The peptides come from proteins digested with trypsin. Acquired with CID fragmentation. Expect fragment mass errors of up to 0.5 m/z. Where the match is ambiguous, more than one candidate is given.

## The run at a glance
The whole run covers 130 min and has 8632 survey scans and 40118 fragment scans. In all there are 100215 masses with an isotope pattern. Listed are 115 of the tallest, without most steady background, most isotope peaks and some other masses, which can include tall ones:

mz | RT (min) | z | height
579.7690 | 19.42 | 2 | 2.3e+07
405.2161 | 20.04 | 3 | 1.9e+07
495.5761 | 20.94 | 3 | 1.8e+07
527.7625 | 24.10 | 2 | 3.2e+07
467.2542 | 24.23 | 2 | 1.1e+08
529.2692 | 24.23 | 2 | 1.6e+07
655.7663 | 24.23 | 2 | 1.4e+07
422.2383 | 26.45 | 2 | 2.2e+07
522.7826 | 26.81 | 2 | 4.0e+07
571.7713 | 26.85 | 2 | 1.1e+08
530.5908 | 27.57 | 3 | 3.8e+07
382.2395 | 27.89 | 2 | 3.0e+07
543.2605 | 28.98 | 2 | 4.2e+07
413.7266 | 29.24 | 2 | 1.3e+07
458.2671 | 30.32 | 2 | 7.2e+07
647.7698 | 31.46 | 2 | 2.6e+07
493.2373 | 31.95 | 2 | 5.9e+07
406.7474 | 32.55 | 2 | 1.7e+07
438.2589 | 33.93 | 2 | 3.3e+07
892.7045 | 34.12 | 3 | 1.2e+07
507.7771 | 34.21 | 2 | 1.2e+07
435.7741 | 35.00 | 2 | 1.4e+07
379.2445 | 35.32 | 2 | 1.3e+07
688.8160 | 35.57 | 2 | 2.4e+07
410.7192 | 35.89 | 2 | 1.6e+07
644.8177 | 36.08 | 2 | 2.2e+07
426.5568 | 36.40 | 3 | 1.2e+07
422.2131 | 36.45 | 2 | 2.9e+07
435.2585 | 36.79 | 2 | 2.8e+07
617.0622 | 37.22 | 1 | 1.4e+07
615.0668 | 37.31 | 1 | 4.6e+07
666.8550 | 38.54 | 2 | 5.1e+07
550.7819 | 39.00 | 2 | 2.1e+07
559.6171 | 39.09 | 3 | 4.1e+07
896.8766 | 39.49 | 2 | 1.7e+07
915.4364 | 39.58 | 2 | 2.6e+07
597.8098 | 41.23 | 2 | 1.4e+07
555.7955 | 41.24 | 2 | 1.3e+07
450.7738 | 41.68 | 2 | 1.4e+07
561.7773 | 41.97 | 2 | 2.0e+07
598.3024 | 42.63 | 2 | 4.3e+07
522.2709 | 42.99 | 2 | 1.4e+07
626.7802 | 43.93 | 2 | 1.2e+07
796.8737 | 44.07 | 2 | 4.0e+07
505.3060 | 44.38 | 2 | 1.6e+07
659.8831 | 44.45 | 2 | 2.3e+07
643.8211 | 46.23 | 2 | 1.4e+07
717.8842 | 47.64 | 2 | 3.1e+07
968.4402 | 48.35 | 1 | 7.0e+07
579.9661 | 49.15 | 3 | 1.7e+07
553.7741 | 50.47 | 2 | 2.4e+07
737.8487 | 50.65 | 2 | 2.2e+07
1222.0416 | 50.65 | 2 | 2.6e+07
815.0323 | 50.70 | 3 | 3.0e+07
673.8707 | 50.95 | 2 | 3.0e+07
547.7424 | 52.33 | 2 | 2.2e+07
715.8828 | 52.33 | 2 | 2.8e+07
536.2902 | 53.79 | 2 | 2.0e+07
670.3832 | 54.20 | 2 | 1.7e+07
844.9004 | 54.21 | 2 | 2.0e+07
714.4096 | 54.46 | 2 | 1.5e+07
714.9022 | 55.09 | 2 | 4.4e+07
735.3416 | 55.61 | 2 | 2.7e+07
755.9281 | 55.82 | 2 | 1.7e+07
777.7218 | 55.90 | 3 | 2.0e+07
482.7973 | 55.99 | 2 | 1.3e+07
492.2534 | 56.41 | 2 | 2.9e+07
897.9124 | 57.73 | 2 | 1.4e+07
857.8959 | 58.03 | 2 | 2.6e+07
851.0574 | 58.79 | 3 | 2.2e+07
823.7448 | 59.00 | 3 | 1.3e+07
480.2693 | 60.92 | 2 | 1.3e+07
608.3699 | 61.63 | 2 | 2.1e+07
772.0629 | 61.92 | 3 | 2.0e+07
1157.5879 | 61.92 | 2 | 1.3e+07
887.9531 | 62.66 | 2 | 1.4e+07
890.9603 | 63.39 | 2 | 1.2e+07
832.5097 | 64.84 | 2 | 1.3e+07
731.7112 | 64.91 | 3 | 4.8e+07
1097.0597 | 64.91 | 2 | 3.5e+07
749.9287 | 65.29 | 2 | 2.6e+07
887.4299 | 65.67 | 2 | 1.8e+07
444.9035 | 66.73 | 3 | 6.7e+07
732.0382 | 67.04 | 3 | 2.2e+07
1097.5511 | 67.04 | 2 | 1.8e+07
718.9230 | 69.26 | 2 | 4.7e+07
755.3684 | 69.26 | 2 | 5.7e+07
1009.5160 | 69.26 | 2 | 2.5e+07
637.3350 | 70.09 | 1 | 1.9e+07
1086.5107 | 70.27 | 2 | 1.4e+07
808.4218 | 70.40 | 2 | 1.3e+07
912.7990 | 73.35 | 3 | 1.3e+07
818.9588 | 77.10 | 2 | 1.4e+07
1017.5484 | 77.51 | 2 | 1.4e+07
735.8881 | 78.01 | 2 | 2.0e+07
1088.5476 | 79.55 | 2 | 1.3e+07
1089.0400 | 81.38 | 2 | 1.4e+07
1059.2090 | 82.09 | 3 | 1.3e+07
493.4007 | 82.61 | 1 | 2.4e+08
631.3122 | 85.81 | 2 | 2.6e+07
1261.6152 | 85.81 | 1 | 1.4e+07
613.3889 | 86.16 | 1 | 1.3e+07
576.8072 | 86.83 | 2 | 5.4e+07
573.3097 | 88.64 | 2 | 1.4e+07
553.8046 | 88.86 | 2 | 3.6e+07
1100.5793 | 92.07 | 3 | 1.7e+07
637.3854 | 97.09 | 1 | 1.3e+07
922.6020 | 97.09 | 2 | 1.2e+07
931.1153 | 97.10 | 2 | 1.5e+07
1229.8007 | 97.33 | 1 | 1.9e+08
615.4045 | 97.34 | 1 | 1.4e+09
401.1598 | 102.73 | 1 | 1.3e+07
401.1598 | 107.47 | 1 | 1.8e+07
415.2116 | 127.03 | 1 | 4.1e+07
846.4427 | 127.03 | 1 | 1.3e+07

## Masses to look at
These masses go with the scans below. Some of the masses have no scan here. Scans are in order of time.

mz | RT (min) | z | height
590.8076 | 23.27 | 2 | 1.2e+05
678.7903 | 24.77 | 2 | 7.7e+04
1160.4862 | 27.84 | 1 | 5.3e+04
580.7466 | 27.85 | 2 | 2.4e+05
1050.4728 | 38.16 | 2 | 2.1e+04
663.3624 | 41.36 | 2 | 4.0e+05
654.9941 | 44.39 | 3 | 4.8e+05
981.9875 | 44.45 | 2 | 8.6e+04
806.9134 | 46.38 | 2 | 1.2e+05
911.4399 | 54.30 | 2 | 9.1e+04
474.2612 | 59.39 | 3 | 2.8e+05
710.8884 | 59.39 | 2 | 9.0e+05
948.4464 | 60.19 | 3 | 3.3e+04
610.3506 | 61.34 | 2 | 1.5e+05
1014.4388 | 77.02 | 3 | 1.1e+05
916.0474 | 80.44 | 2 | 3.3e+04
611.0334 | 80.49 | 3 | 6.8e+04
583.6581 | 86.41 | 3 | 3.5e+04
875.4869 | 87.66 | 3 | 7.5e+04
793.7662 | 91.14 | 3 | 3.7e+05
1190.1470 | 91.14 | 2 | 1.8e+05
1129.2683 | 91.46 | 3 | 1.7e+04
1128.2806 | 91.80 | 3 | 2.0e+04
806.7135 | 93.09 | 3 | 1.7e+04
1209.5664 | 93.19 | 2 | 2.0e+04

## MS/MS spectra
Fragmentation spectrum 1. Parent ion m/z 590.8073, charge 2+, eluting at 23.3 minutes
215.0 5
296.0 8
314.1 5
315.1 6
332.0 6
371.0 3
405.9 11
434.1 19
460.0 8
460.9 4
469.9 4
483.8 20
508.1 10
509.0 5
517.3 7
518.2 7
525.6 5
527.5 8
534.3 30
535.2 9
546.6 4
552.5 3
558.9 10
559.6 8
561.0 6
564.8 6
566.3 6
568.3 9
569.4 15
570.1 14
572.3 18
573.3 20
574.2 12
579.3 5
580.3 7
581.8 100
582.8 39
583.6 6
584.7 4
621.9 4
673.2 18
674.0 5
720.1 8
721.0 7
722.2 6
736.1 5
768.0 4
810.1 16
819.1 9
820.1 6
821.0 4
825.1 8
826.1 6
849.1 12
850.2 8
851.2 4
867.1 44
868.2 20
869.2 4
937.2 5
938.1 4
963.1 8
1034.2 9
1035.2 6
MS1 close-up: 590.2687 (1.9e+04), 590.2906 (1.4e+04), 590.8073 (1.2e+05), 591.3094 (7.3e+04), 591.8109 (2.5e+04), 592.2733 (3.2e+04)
Peptide: [Acetyl]-ATVGHNNLNAK - 99%
Explained peaks:
296.0 b(3)-H2O
332.0 y(3)
371.0 b(4)
405.9 y(7) 2+
434.1 y(8) 2+
483.8 y(9) 2+
508.1 b(5)
534.3 y(10) 2+
558.9 y(5)
581.8 precursor-H2O 2+
673.2 y(6)
674.0 y(6) isotope
736.1 b(7)
810.1 y(7)
849.1 b(8)
850.2 b(8) isotope
867.1 y(8)
868.2 y(8) isotope
963.1 b(9)
1034.2 b(10)
1035.2 b(10) isotope

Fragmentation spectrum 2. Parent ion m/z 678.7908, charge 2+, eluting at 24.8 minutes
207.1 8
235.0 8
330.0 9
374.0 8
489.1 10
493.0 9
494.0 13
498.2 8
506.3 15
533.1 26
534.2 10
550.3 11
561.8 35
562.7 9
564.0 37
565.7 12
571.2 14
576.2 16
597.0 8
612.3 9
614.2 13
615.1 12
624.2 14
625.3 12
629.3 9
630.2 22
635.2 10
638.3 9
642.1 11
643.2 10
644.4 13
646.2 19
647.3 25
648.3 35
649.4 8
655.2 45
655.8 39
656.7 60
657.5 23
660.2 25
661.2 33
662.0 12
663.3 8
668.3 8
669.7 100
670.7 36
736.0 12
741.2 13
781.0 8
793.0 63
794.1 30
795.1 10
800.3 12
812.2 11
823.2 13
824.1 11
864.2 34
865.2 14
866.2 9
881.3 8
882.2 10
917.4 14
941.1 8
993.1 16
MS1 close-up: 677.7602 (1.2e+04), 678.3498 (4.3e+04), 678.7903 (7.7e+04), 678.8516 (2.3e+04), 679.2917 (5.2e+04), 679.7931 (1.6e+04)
Peptide: AYEEAGC[Carbamidomethyl]SDNLK - 99%
Explained peaks:
235.0 b(2)
374.0 y(3)
489.1 y(4)
493.0 b(4)
561.8 y(10) 2+
564.0 b(5)
576.2 y(5)
669.7 precursor-H2O 2+
736.0 y(6)
781.0 b(7)
793.0 y(7)
794.1 y(7) isotope
864.2 y(8)
865.2 y(8) isotope
993.1 y(9)

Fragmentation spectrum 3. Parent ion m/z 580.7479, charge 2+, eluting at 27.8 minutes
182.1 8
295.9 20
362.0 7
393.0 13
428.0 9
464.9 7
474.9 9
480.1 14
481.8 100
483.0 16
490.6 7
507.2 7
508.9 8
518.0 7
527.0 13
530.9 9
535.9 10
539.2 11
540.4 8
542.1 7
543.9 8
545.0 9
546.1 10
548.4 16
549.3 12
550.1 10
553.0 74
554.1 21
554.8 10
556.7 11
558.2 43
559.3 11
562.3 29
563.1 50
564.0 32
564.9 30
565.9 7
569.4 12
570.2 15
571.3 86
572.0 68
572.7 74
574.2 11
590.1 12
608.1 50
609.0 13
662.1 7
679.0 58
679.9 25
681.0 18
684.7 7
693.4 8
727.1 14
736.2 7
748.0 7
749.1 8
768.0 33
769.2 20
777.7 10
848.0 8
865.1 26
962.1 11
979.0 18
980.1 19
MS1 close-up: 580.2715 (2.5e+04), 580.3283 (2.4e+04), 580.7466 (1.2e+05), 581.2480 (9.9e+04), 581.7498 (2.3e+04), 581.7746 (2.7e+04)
Peptide: TYQSQAGENY - 99%
Explained peaks:
295.9 y(2)
393.0 b(3)
464.9 y(4)-NH3
480.1 b(4)
481.8 y(4)
483.0 y(4) isotope
535.9 y(5)-NH3
553.0 y(5)
554.1 y(5) isotope
571.3 precursor-H2O 2+
590.1 b(5)-H2O
608.1 b(5)
609.0 b(5) isotope
662.1 b(6)-NH3
679.0 b(6)
679.9 b(6) isotope
736.2 b(7)
768.0 y(7)
848.0 b(8)-NH3
865.1 b(8)
962.1 b(9)-NH3
979.0 b(9)

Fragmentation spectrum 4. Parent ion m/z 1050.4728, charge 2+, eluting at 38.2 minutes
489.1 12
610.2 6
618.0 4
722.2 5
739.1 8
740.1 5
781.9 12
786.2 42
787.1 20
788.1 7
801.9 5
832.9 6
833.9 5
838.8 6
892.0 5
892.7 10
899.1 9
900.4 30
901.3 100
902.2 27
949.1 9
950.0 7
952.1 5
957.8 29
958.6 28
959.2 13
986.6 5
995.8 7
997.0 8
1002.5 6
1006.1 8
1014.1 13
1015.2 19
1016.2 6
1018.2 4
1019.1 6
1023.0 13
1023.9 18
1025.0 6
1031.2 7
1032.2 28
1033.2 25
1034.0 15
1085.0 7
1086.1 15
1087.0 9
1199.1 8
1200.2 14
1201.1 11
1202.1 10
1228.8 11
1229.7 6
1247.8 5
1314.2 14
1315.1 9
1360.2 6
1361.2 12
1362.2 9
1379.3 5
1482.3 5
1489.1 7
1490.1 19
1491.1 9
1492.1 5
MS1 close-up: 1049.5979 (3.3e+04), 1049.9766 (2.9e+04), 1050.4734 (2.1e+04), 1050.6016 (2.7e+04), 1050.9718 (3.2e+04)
Peptide: unassigned

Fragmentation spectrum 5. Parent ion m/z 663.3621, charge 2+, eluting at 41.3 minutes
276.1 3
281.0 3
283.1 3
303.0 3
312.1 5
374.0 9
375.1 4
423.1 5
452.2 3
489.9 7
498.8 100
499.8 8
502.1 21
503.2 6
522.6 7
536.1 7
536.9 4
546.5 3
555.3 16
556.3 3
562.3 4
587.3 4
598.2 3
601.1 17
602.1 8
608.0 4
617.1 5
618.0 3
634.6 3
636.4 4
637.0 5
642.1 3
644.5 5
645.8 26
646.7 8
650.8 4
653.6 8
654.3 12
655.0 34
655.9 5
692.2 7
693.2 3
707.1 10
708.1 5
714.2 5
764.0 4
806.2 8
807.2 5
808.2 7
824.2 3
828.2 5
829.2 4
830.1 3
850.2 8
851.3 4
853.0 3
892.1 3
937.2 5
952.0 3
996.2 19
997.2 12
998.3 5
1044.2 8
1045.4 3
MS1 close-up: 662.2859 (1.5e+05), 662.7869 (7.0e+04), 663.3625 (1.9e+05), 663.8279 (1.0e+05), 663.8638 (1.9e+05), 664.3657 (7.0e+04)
Peptide: ESLPANLVQAQR - 99%
Explained peaks:
303.0 y(2)
312.1 b(3)-H2O
374.0 y(3)
498.8 y(9) 2+
502.1 y(4)
503.2 y(4) isotope
555.3 y(10) 2+
601.1 y(5)
602.1 y(5) isotope
654.3 precursor-H2O 2+
655.0 precursor-NH3 2+
707.1 b(7)-H2O
714.2 y(6)
806.2 b(8)-H2O
824.2 b(8)
828.2 y(7)
996.2 y(9)
997.2 y(9) isotope

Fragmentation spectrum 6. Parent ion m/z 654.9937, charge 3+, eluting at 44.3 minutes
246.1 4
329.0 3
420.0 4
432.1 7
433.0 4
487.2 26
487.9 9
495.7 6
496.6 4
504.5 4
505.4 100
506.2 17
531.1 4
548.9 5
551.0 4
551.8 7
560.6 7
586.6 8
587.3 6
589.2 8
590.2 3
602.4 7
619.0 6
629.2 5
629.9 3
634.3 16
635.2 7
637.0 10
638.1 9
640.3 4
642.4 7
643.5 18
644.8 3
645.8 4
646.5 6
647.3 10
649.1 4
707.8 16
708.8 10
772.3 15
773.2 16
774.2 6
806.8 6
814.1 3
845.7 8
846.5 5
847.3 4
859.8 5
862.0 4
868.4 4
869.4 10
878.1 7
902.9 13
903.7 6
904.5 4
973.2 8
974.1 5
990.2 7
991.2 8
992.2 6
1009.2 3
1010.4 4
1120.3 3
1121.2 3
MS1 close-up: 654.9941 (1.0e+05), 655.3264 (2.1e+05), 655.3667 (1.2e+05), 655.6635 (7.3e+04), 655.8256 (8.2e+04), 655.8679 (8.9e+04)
Peptide: GTNFEIEAKPEDTVADVK - 99%
Explained peaks:
246.1 y(2)
634.3 a(6)
707.8 y(13) 2+ or b(13)-H2O 2+
772.3 y(14) 2+
902.9 y(16) 2+

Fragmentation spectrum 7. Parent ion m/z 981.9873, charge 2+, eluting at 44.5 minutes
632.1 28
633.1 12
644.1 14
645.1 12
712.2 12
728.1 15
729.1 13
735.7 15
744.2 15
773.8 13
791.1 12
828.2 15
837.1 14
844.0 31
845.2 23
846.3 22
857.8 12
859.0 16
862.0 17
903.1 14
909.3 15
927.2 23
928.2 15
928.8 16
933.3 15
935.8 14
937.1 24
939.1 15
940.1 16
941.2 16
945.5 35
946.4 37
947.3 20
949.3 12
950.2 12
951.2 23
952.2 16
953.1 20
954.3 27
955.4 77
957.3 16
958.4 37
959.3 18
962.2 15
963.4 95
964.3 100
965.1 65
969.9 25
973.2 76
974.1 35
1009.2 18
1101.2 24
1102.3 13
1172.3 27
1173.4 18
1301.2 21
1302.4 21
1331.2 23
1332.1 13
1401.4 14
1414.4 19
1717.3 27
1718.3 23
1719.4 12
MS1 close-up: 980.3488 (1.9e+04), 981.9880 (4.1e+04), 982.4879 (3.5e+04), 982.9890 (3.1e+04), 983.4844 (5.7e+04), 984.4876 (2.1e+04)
Peptide: GTNFEIEAKPEDTVADVK - 99%
Explained peaks:
632.1 y(6)
633.1 y(6) isotope
644.1 b(6)-H2O
791.1 b(7)
844.0 b(8)-H2O
862.0 b(8)
953.1 y(17) 2+
973.2 y(9)
974.1 y(9) isotope
1101.2 y(10)
1102.3 y(10) isotope
1172.3 y(11)
1173.4 y(11) isotope
1301.2 y(12)
1302.4 y(12) isotope
1331.2 b(12)
1332.1 b(12) isotope
1414.4 y(13) or b(13)-H2O

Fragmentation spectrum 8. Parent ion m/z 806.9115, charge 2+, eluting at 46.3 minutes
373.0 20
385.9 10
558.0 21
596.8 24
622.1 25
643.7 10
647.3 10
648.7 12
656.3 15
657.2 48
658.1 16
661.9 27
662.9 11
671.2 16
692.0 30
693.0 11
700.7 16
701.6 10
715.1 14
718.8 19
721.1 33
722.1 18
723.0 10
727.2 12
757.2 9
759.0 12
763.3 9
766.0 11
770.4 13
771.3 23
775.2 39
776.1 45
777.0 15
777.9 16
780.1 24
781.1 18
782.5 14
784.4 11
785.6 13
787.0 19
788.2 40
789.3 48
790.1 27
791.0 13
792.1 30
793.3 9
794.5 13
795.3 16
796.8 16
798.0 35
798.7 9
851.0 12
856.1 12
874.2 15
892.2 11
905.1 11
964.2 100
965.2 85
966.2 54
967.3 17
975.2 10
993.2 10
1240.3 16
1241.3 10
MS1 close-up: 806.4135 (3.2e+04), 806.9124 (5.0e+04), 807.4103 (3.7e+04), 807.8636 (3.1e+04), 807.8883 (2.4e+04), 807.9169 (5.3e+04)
Peptide: LVFSSSATVYGQPEK - 80%
Explained peaks:
373.0 y(3)
558.0 y(5)
700.7 y(13) 2+
721.1 y(6)
722.1 y(6) isotope
775.2 b(8)-H2O
798.0 precursor-H2O 2+
892.2 b(9)
1240.3 b(12)
1241.3 b(12) isotope

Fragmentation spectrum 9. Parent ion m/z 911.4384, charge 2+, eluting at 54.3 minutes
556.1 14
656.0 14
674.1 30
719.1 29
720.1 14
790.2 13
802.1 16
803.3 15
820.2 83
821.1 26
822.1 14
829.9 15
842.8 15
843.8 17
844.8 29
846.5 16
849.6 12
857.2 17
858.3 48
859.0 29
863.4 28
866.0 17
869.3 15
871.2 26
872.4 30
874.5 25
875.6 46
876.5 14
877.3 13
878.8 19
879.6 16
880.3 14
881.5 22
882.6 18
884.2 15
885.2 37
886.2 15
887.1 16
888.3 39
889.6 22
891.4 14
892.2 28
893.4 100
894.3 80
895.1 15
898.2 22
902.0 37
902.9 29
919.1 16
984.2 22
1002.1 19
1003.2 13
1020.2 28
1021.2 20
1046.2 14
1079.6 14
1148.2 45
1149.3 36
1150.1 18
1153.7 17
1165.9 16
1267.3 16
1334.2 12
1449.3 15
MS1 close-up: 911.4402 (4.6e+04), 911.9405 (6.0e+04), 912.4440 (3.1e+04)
Peptide: ASDVDSVQTVTSELDGAK - 90%
Explained peaks:
656.0 b(7)-H2O
674.1 b(7)
719.1 y(7)
720.1 y(7) isotope
802.1 b(8)
820.2 y(8)
821.1 y(8) isotope
875.6 y(17) 2+
885.2 b(9)-H2O
902.0 precursor-H2O 2+
919.1 y(9)
1020.2 y(10)
1021.2 y(10) isotope

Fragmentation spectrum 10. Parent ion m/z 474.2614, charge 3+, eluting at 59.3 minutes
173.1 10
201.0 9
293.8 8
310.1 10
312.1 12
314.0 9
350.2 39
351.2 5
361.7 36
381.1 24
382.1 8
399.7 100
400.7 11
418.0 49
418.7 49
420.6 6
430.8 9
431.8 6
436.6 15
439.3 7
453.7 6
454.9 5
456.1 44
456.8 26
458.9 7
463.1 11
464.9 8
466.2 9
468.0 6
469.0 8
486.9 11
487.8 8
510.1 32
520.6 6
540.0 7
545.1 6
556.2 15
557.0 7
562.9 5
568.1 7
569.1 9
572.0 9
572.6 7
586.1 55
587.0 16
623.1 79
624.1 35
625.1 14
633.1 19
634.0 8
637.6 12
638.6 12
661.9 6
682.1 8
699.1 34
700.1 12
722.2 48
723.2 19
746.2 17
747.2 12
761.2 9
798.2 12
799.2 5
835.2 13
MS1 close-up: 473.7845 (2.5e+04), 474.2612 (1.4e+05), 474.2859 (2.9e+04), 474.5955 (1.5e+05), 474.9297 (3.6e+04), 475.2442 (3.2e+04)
Peptide: TANEAVLVIEAYK - 99%
Explained peaks:
310.1 y(2)
312.1 y(5) 2+
350.2 b(7) 2+
361.7 y(6) 2+
381.1 y(3)
382.1 y(3) isotope
399.7 b(8) 2+
418.7 y(7) 2+
456.1 b(9) 2+
469.0 b(5)-H2O
486.9 b(5)
510.1 y(4)
520.6 b(10) 2+
556.2 b(11) 2+
586.1 b(6)
587.0 b(6) isotope
623.1 y(5)
624.1 y(5) isotope
637.6 b(12) 2+
699.1 b(7)
700.1 b(7) isotope
722.2 y(6)
723.2 y(6) isotope
798.2 b(8)
799.2 b(8) isotope
835.2 y(7)

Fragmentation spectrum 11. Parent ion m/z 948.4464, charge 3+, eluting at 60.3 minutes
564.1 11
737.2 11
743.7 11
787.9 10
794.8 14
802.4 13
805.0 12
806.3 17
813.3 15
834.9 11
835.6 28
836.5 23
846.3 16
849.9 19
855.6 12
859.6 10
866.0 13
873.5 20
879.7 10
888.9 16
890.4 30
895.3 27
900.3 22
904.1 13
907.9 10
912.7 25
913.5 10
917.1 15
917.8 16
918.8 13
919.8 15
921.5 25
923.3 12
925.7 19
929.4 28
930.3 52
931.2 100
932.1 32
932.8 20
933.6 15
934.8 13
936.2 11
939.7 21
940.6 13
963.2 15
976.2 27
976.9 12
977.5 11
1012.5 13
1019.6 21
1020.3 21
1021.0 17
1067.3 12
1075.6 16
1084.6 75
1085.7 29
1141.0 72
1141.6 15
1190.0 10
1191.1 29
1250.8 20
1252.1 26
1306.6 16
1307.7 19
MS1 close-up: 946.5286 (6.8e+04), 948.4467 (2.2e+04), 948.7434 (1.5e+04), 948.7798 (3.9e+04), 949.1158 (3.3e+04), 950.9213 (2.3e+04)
Peptide: unidentified

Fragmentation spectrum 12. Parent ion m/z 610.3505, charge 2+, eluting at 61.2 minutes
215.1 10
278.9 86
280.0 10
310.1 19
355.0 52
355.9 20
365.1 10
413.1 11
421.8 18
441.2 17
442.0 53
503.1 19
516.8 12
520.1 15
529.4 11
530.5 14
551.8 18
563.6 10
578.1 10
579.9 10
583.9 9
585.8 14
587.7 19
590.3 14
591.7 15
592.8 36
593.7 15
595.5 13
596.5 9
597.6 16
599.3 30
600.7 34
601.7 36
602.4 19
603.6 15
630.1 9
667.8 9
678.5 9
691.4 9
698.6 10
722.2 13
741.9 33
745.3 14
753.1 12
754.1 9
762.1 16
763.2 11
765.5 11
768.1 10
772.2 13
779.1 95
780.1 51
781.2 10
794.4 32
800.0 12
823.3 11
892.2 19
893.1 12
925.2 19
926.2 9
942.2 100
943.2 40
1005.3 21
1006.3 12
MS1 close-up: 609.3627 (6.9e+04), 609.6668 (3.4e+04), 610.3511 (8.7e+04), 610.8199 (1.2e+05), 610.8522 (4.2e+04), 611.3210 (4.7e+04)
Peptide: ITLIGEEVFAK - 98%
Explained peaks:
310.1 b(3)-H2O
365.1 y(3)
413.1 a(4)
441.2 b(4)
503.1 y(9) 2+
592.8 y(5)
593.7 y(5) isotope
722.2 y(6)
762.1 y(7)-NH3
779.1 y(7)
780.1 y(7) isotope
892.2 y(8)
893.1 y(8) isotope
1005.3 y(9)
1006.3 y(9) isotope

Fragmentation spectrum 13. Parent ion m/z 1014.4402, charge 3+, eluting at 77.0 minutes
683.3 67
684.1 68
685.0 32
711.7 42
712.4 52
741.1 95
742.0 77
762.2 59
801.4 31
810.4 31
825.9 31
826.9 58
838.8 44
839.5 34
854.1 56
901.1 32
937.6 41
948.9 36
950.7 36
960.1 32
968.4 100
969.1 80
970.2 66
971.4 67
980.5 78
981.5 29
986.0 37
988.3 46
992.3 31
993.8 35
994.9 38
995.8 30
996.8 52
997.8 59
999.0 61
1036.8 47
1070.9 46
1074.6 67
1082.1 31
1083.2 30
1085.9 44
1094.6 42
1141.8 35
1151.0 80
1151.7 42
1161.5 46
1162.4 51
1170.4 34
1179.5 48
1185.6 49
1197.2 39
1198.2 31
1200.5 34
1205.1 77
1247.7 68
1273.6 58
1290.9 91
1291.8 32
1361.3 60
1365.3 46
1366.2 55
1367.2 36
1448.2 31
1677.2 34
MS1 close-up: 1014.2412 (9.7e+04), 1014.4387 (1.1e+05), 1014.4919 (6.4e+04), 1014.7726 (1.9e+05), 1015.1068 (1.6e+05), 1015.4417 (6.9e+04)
Peptide: VDWDKWADEDEETGPADLDLGGMDFSK - 99%
Explained peaks:
683.3 y(13) 2+
684.1 y(6)
685.0 y(6) isotope
711.7 y(14) 2+
741.1 y(7)
762.2 y(15) 2+
810.4 b(13) 2+
826.9 y(16) 2+
838.8 b(14) 2+
854.1 y(8)
901.1 b(7)
948.9 y(18) 2+
980.5 b(17) 2+
1036.8 b(18) 2+
1070.9 y(20) 2+
1082.1 y(10)
1094.6 b(19) 2+
1151.0 b(20) 2+
1179.5 b(21) 2+
1197.2 y(11)
1198.2 y(11) isotope
1273.6 b(23) 2+
1365.3 y(13)
1448.2 b(26) 2+

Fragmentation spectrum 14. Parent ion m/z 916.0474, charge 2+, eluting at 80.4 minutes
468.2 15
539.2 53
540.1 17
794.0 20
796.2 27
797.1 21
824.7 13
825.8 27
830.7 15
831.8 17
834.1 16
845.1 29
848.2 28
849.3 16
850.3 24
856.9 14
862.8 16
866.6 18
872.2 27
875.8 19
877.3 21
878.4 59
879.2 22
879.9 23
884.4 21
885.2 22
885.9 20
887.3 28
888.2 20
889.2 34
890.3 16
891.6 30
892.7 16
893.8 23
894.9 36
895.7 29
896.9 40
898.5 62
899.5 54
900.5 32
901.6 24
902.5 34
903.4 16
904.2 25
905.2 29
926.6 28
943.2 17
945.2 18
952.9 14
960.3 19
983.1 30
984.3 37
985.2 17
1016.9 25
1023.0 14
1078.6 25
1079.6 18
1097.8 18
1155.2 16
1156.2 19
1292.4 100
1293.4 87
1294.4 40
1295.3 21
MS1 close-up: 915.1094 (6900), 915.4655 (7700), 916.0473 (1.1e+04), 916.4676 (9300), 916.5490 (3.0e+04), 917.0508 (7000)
Peptide: no confident match

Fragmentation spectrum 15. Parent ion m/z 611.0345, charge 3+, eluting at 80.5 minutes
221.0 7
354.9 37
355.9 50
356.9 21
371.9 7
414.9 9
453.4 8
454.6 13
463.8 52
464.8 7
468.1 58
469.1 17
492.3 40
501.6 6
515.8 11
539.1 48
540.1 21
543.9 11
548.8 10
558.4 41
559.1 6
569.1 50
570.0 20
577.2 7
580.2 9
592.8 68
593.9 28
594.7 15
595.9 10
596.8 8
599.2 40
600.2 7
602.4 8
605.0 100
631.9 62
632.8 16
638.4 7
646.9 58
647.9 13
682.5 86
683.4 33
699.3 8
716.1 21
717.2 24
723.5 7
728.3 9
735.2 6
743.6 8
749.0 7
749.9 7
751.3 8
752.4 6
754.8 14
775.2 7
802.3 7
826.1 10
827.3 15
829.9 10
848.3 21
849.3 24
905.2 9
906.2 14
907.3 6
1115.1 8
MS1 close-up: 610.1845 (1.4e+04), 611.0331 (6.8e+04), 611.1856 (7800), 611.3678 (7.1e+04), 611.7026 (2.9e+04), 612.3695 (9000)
Peptide: PLTQVPLVGPLFTPPVR - 99%
Explained peaks:
453.4 b(9) 2+
454.6 y(8)-H2O 2+
463.8 y(8) 2+
468.1 y(4)
469.1 y(4) isotope
492.3 y(9) 2+
501.6 b(10) 2+
539.1 b(5)
540.1 b(5) isotope
558.4 b(11) 2+
569.1 y(5)
570.0 y(5) isotope
605.0 precursor-H2O 3+
631.9 b(12) 2+
646.9 y(12) 2+
682.5 b(13) 2+
716.1 y(6)
751.3 y(14)-H2O 2+
848.3 b(8)
905.2 b(9)

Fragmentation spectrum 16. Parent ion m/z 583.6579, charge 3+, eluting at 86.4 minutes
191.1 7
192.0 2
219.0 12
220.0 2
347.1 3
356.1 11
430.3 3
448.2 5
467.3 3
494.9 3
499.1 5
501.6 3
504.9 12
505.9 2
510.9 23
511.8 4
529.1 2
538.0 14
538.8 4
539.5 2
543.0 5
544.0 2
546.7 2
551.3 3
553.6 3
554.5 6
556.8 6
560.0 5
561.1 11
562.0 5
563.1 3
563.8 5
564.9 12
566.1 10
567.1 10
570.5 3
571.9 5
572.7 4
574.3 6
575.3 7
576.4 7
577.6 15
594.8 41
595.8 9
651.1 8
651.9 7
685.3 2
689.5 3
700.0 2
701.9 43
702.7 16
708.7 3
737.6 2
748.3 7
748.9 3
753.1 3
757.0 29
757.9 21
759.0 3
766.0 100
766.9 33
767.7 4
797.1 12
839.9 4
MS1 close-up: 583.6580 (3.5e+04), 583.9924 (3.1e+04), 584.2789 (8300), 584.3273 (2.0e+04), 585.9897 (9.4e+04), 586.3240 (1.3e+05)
Peptide: AFQTILSEIYHVISK - 99%
Explained peaks:
191.1 a(2)
219.0 b(2)
448.2 b(4)
494.9 y(8) 2+
538.0 y(9) 2+
561.1 b(5)
562.0 b(5) isotope
594.8 y(10) 2+
701.9 y(12) 2+ or b(12) 2+
757.0 y(13)-H2O 2+
766.0 y(13) 2+

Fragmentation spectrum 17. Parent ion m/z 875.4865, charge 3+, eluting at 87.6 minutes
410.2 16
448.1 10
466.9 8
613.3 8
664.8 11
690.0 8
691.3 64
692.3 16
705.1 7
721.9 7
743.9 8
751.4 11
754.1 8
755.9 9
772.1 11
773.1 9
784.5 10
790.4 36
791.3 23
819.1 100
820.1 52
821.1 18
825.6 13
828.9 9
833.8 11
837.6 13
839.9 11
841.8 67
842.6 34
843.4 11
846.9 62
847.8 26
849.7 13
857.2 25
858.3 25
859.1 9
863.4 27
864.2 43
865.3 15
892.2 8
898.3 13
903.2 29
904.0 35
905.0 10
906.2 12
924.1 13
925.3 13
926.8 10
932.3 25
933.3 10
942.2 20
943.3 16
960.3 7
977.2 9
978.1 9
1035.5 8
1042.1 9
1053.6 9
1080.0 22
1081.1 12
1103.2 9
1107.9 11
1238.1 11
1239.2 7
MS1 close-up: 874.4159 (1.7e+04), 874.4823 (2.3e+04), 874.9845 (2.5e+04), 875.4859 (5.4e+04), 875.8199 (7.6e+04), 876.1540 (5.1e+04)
Peptide: ISTASAQLGLPELQLGIIPGFGGTQR - 60%
Explained peaks:
410.2 y(8) 2+
466.9 y(9) 2+
721.9 y(7)
754.1 b(8)-H2O
772.1 b(8)
790.4 b(16) 2+
819.1 y(8)
820.1 y(8) isotope
841.8 y(16) 2+
846.9 b(17) 2+
898.3 y(17) 2+
904.0 b(18) 2+
926.8 y(18) 2+
932.3 y(9)
933.3 y(9) isotope
942.2 b(10)
943.3 b(10) isotope

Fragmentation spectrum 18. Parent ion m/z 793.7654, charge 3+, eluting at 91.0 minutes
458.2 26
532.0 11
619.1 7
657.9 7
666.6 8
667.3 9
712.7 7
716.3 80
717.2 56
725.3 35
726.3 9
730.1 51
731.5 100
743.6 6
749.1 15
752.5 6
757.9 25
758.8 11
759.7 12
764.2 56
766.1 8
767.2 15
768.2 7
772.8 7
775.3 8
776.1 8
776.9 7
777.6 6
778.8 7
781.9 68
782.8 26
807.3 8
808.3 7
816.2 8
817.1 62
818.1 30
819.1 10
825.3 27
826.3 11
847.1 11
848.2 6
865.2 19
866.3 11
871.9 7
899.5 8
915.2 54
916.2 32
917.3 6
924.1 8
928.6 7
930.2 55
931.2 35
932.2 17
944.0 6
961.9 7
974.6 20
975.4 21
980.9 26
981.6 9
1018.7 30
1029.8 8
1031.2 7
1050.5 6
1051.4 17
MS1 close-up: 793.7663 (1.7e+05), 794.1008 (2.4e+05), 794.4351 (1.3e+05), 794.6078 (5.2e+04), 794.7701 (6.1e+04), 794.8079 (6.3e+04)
Peptide: FVSVVSFVPSLSTVLSPETVER - 90%
Explained peaks:
532.0 b(5)
619.1 b(6)
716.3 b(14)-H2O 2+
725.3 b(14) 2+
730.1 y(6)
757.9 y(14) 2+
766.1 b(7)
781.9 b(15) 2+
807.3 y(15) 2+
817.1 y(7)
818.1 y(7) isotope
825.3 b(16) 2+
865.2 b(8)
866.3 b(8) isotope
930.2 y(8)
931.2 y(8) isotope
1031.2 b(10)-H2O

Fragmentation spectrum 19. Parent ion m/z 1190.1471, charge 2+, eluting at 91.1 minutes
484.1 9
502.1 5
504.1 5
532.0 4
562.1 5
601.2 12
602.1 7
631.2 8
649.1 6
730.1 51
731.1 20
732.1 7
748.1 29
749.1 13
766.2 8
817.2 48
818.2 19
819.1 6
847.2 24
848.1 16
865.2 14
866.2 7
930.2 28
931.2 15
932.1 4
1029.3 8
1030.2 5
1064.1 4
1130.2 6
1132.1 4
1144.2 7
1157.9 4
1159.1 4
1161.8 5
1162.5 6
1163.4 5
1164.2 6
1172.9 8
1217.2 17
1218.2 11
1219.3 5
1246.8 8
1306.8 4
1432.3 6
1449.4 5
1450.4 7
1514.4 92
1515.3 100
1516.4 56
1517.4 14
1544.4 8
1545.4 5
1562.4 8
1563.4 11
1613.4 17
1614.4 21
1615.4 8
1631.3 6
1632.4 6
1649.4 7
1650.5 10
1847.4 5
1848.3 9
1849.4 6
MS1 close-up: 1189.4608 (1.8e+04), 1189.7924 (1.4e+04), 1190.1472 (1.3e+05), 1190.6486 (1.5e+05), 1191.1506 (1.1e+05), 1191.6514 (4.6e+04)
The same neutral mass as scan 18, in a different charge state and at about the same time. Shared peaks include that scan's b(5), b(7), b(8), y(6), y(7) and y(8).
Peptide: FVSVVSFVPSLSTVLSPETVER - 90%
Explained peaks:
532.0 b(5)
601.2 b(6)-H2O
730.1 y(6)
731.1 y(6) isotope
748.1 b(7)-H2O
749.1 b(7)-H2O isotope
766.2 b(7)
817.2 y(7)
818.2 y(7) isotope
847.2 b(8)-H2O
848.1 b(8)-H2O isotope
865.2 b(8)
866.2 b(8) isotope
930.2 y(8)
931.2 y(8) isotope
1029.3 y(9)
1030.2 y(9) isotope
1130.2 y(10)
1144.2 b(11)-H2O
1162.5 b(11)
1163.4 b(11) isotope
1217.2 y(11)
1218.2 y(11) isotope
1449.4 b(14)
1514.4 y(14)
1562.4 b(15)
1613.4 y(15)
1614.4 y(15) isotope

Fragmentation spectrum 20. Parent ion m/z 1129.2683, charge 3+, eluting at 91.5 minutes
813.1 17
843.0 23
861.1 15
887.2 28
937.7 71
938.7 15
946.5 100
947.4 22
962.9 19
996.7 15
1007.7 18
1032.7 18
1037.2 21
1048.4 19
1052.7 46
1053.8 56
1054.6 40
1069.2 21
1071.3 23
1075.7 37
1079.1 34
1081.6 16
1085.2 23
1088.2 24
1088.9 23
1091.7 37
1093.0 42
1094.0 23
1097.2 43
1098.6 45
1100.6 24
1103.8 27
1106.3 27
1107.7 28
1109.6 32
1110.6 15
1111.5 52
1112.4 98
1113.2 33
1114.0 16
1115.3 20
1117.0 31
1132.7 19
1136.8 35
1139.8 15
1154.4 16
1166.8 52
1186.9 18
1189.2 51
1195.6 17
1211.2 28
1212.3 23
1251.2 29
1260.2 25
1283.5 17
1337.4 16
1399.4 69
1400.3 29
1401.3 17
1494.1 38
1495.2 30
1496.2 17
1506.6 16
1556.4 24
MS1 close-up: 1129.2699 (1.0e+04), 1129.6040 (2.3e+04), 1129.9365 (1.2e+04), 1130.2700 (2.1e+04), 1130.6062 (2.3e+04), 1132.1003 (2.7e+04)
Peptide: DGLGGLELLQTGPDGAPPATTAAAGTPLENLLVQK - 90%
Explained peaks:
946.5 y(19) 2+
1052.7 b(23) 2+
1053.8 y(9)
1079.1 b(24)-H2O 2+
1088.2 b(24) 2+
1117.0 y(23) 2+ or b(25) 2+
1154.4 b(12) or y(10)
1195.6 y(25) 2+
1494.1 y(30) 2+
1556.4 b(33) 2+

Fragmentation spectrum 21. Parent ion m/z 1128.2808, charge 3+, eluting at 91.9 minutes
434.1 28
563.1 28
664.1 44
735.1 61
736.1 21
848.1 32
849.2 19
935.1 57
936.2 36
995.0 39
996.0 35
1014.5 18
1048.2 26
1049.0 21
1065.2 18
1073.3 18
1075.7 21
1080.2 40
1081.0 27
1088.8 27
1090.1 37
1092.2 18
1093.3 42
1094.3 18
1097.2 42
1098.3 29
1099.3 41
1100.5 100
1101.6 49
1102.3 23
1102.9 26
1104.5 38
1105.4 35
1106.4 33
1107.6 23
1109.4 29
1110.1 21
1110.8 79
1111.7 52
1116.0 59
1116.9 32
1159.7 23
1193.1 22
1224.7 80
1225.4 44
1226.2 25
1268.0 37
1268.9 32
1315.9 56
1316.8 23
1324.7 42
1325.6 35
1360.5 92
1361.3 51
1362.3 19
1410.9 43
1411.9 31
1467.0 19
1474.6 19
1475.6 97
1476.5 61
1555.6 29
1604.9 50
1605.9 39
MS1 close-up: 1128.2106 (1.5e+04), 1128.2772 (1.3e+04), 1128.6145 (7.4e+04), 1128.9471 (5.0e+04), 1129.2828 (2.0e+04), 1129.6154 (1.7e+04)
Peptide: KGQITNILEENVVQPLLVSTSAISLATEC[Carbamidomethyl]VR - 90%
Explained peaks:
434.1 y(3)
563.1 y(4)
664.1 y(5)
735.1 y(6)
736.1 y(6) isotope
848.1 y(7)
849.2 y(7) isotope
935.1 y(8)
936.2 y(8) isotope
995.0 b(18) 2+
1048.2 y(9)
1088.8 b(20) 2+
1102.3 y(10)-NH3
1109.4 b(10)-NH3
1224.7 b(23) 2+
1268.0 b(24) 2+
1324.7 b(25) 2+
1360.5 b(26) 2+
1410.9 b(27) 2+
1475.6 b(28) 2+ or y(14)-H2O
1555.6 b(29) 2+
1604.9 b(30) 2+

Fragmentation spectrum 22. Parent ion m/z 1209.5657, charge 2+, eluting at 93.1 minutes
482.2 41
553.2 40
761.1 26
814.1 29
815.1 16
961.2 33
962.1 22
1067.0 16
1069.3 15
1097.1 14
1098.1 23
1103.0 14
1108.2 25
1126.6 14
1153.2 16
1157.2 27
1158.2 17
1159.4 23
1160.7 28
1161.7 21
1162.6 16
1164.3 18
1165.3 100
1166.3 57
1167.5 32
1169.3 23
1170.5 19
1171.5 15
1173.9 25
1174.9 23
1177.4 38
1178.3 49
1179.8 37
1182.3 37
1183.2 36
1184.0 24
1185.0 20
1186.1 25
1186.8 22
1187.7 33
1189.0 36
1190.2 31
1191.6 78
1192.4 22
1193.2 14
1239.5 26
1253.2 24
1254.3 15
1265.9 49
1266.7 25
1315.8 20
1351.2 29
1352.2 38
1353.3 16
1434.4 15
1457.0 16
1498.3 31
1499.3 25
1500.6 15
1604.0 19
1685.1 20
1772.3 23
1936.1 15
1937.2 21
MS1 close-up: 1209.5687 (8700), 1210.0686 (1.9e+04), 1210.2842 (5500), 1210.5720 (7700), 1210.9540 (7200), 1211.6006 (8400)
Peptide: LM[Oxidation]ADAESGEFWGFFGGFAPLPR - 99%
Explained peaks:
482.2 y(4)
553.2 y(5)
814.1 y(8)
815.1 y(8) isotope
961.2 y(9)
962.1 y(9) isotope
1067.0 b(10)
1108.2 y(10)
1165.3 y(11)
1166.3 y(11) isotope
1253.2 b(11)
1254.3 b(11) isotope
1351.2 y(12)
1498.3 y(13)
1499.3 y(13) isotope

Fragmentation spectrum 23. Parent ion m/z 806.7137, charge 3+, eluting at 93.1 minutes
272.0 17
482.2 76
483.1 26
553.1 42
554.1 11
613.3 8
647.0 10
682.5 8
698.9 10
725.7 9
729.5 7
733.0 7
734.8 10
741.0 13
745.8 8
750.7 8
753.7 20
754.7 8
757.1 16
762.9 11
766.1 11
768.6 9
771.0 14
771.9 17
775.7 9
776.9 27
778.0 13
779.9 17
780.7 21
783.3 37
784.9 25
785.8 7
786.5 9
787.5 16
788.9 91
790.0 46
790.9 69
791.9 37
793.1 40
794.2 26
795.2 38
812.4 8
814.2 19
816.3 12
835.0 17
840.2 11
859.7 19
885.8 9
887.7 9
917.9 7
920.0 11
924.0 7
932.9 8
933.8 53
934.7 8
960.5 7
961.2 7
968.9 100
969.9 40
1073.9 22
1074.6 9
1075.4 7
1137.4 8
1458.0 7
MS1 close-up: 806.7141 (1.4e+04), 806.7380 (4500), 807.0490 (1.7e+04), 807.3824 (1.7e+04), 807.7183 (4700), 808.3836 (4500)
Same neutral mass as scan 22, in a different charge state and at about the same time. Recurring here: that scan's y(4), y(5) and y(9).
Peptide: LM[Oxidation]ADAESGEFWGFFGGFAPLPR - 90%
Explained peaks:
272.0 y(2)
482.2 y(4)
483.1 y(4) isotope
553.1 y(5)
554.1 y(5) isotope
647.0 b(6)
729.5 b(13) 2+
757.1 y(7)
790.9 b(8)
791.9 b(8) isotope
814.2 y(8) or y(14) 2+
859.7 b(16) 2+
920.0 b(9)
924.0 b(17)-H2O 2+
933.8 b(17) 2+
961.2 y(9)
968.9 b(18) 2+
1073.9 b(20) 2+

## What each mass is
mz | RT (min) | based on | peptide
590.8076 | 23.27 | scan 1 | [Acetyl]-ATVGHNNLNAK
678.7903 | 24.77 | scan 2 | AYEEAGC[Carbamidomethyl]SDNLK
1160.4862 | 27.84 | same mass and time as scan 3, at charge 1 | TYQSQAGENY
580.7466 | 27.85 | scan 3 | TYQSQAGENY
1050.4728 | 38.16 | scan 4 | unknown
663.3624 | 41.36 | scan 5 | ESLPANLVQAQR
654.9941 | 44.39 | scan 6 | GTNFEIEAKPEDTVADVK
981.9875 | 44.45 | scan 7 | GTNFEIEAKPEDTVADVK
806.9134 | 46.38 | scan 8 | LVFSSSATVYGQPEK (uncertain)
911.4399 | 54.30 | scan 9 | ASDVDSVQTVTSELDGAK
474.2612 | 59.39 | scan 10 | TANEAVLVIEAYK
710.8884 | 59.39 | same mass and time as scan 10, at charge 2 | TANEAVLVIEAYK
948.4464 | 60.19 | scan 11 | unknown
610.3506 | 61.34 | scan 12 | ITLIGEEVFAK
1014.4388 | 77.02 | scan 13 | VDWDKWADEDEETGPADLDLGGMDFSK
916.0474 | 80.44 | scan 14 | unknown
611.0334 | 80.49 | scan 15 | PLTQVPLVGPLFTPPVR
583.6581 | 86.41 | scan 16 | AFQTILSEIYHVISK
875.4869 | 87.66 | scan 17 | ISTASAQLGLPELQLGIIPGFGGTQR (uncertain)
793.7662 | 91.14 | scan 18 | FVSVVSFVPSLSTVLSPETVER
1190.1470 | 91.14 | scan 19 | FVSVVSFVPSLSTVLSPETVER
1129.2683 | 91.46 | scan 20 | DGLGGLELLQTGPDGAPPATTAAAGTPLENLLVQK
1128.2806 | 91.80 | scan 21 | KGQITNILEENVVQPLLVSTSAISLATEC[Carbamidomethyl]VR
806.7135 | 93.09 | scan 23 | LM[Oxidation]ADAESGEFWGFFGGFAPLPR
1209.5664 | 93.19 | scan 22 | LM[Oxidation]ADAESGEFWGFFGGFAPLPR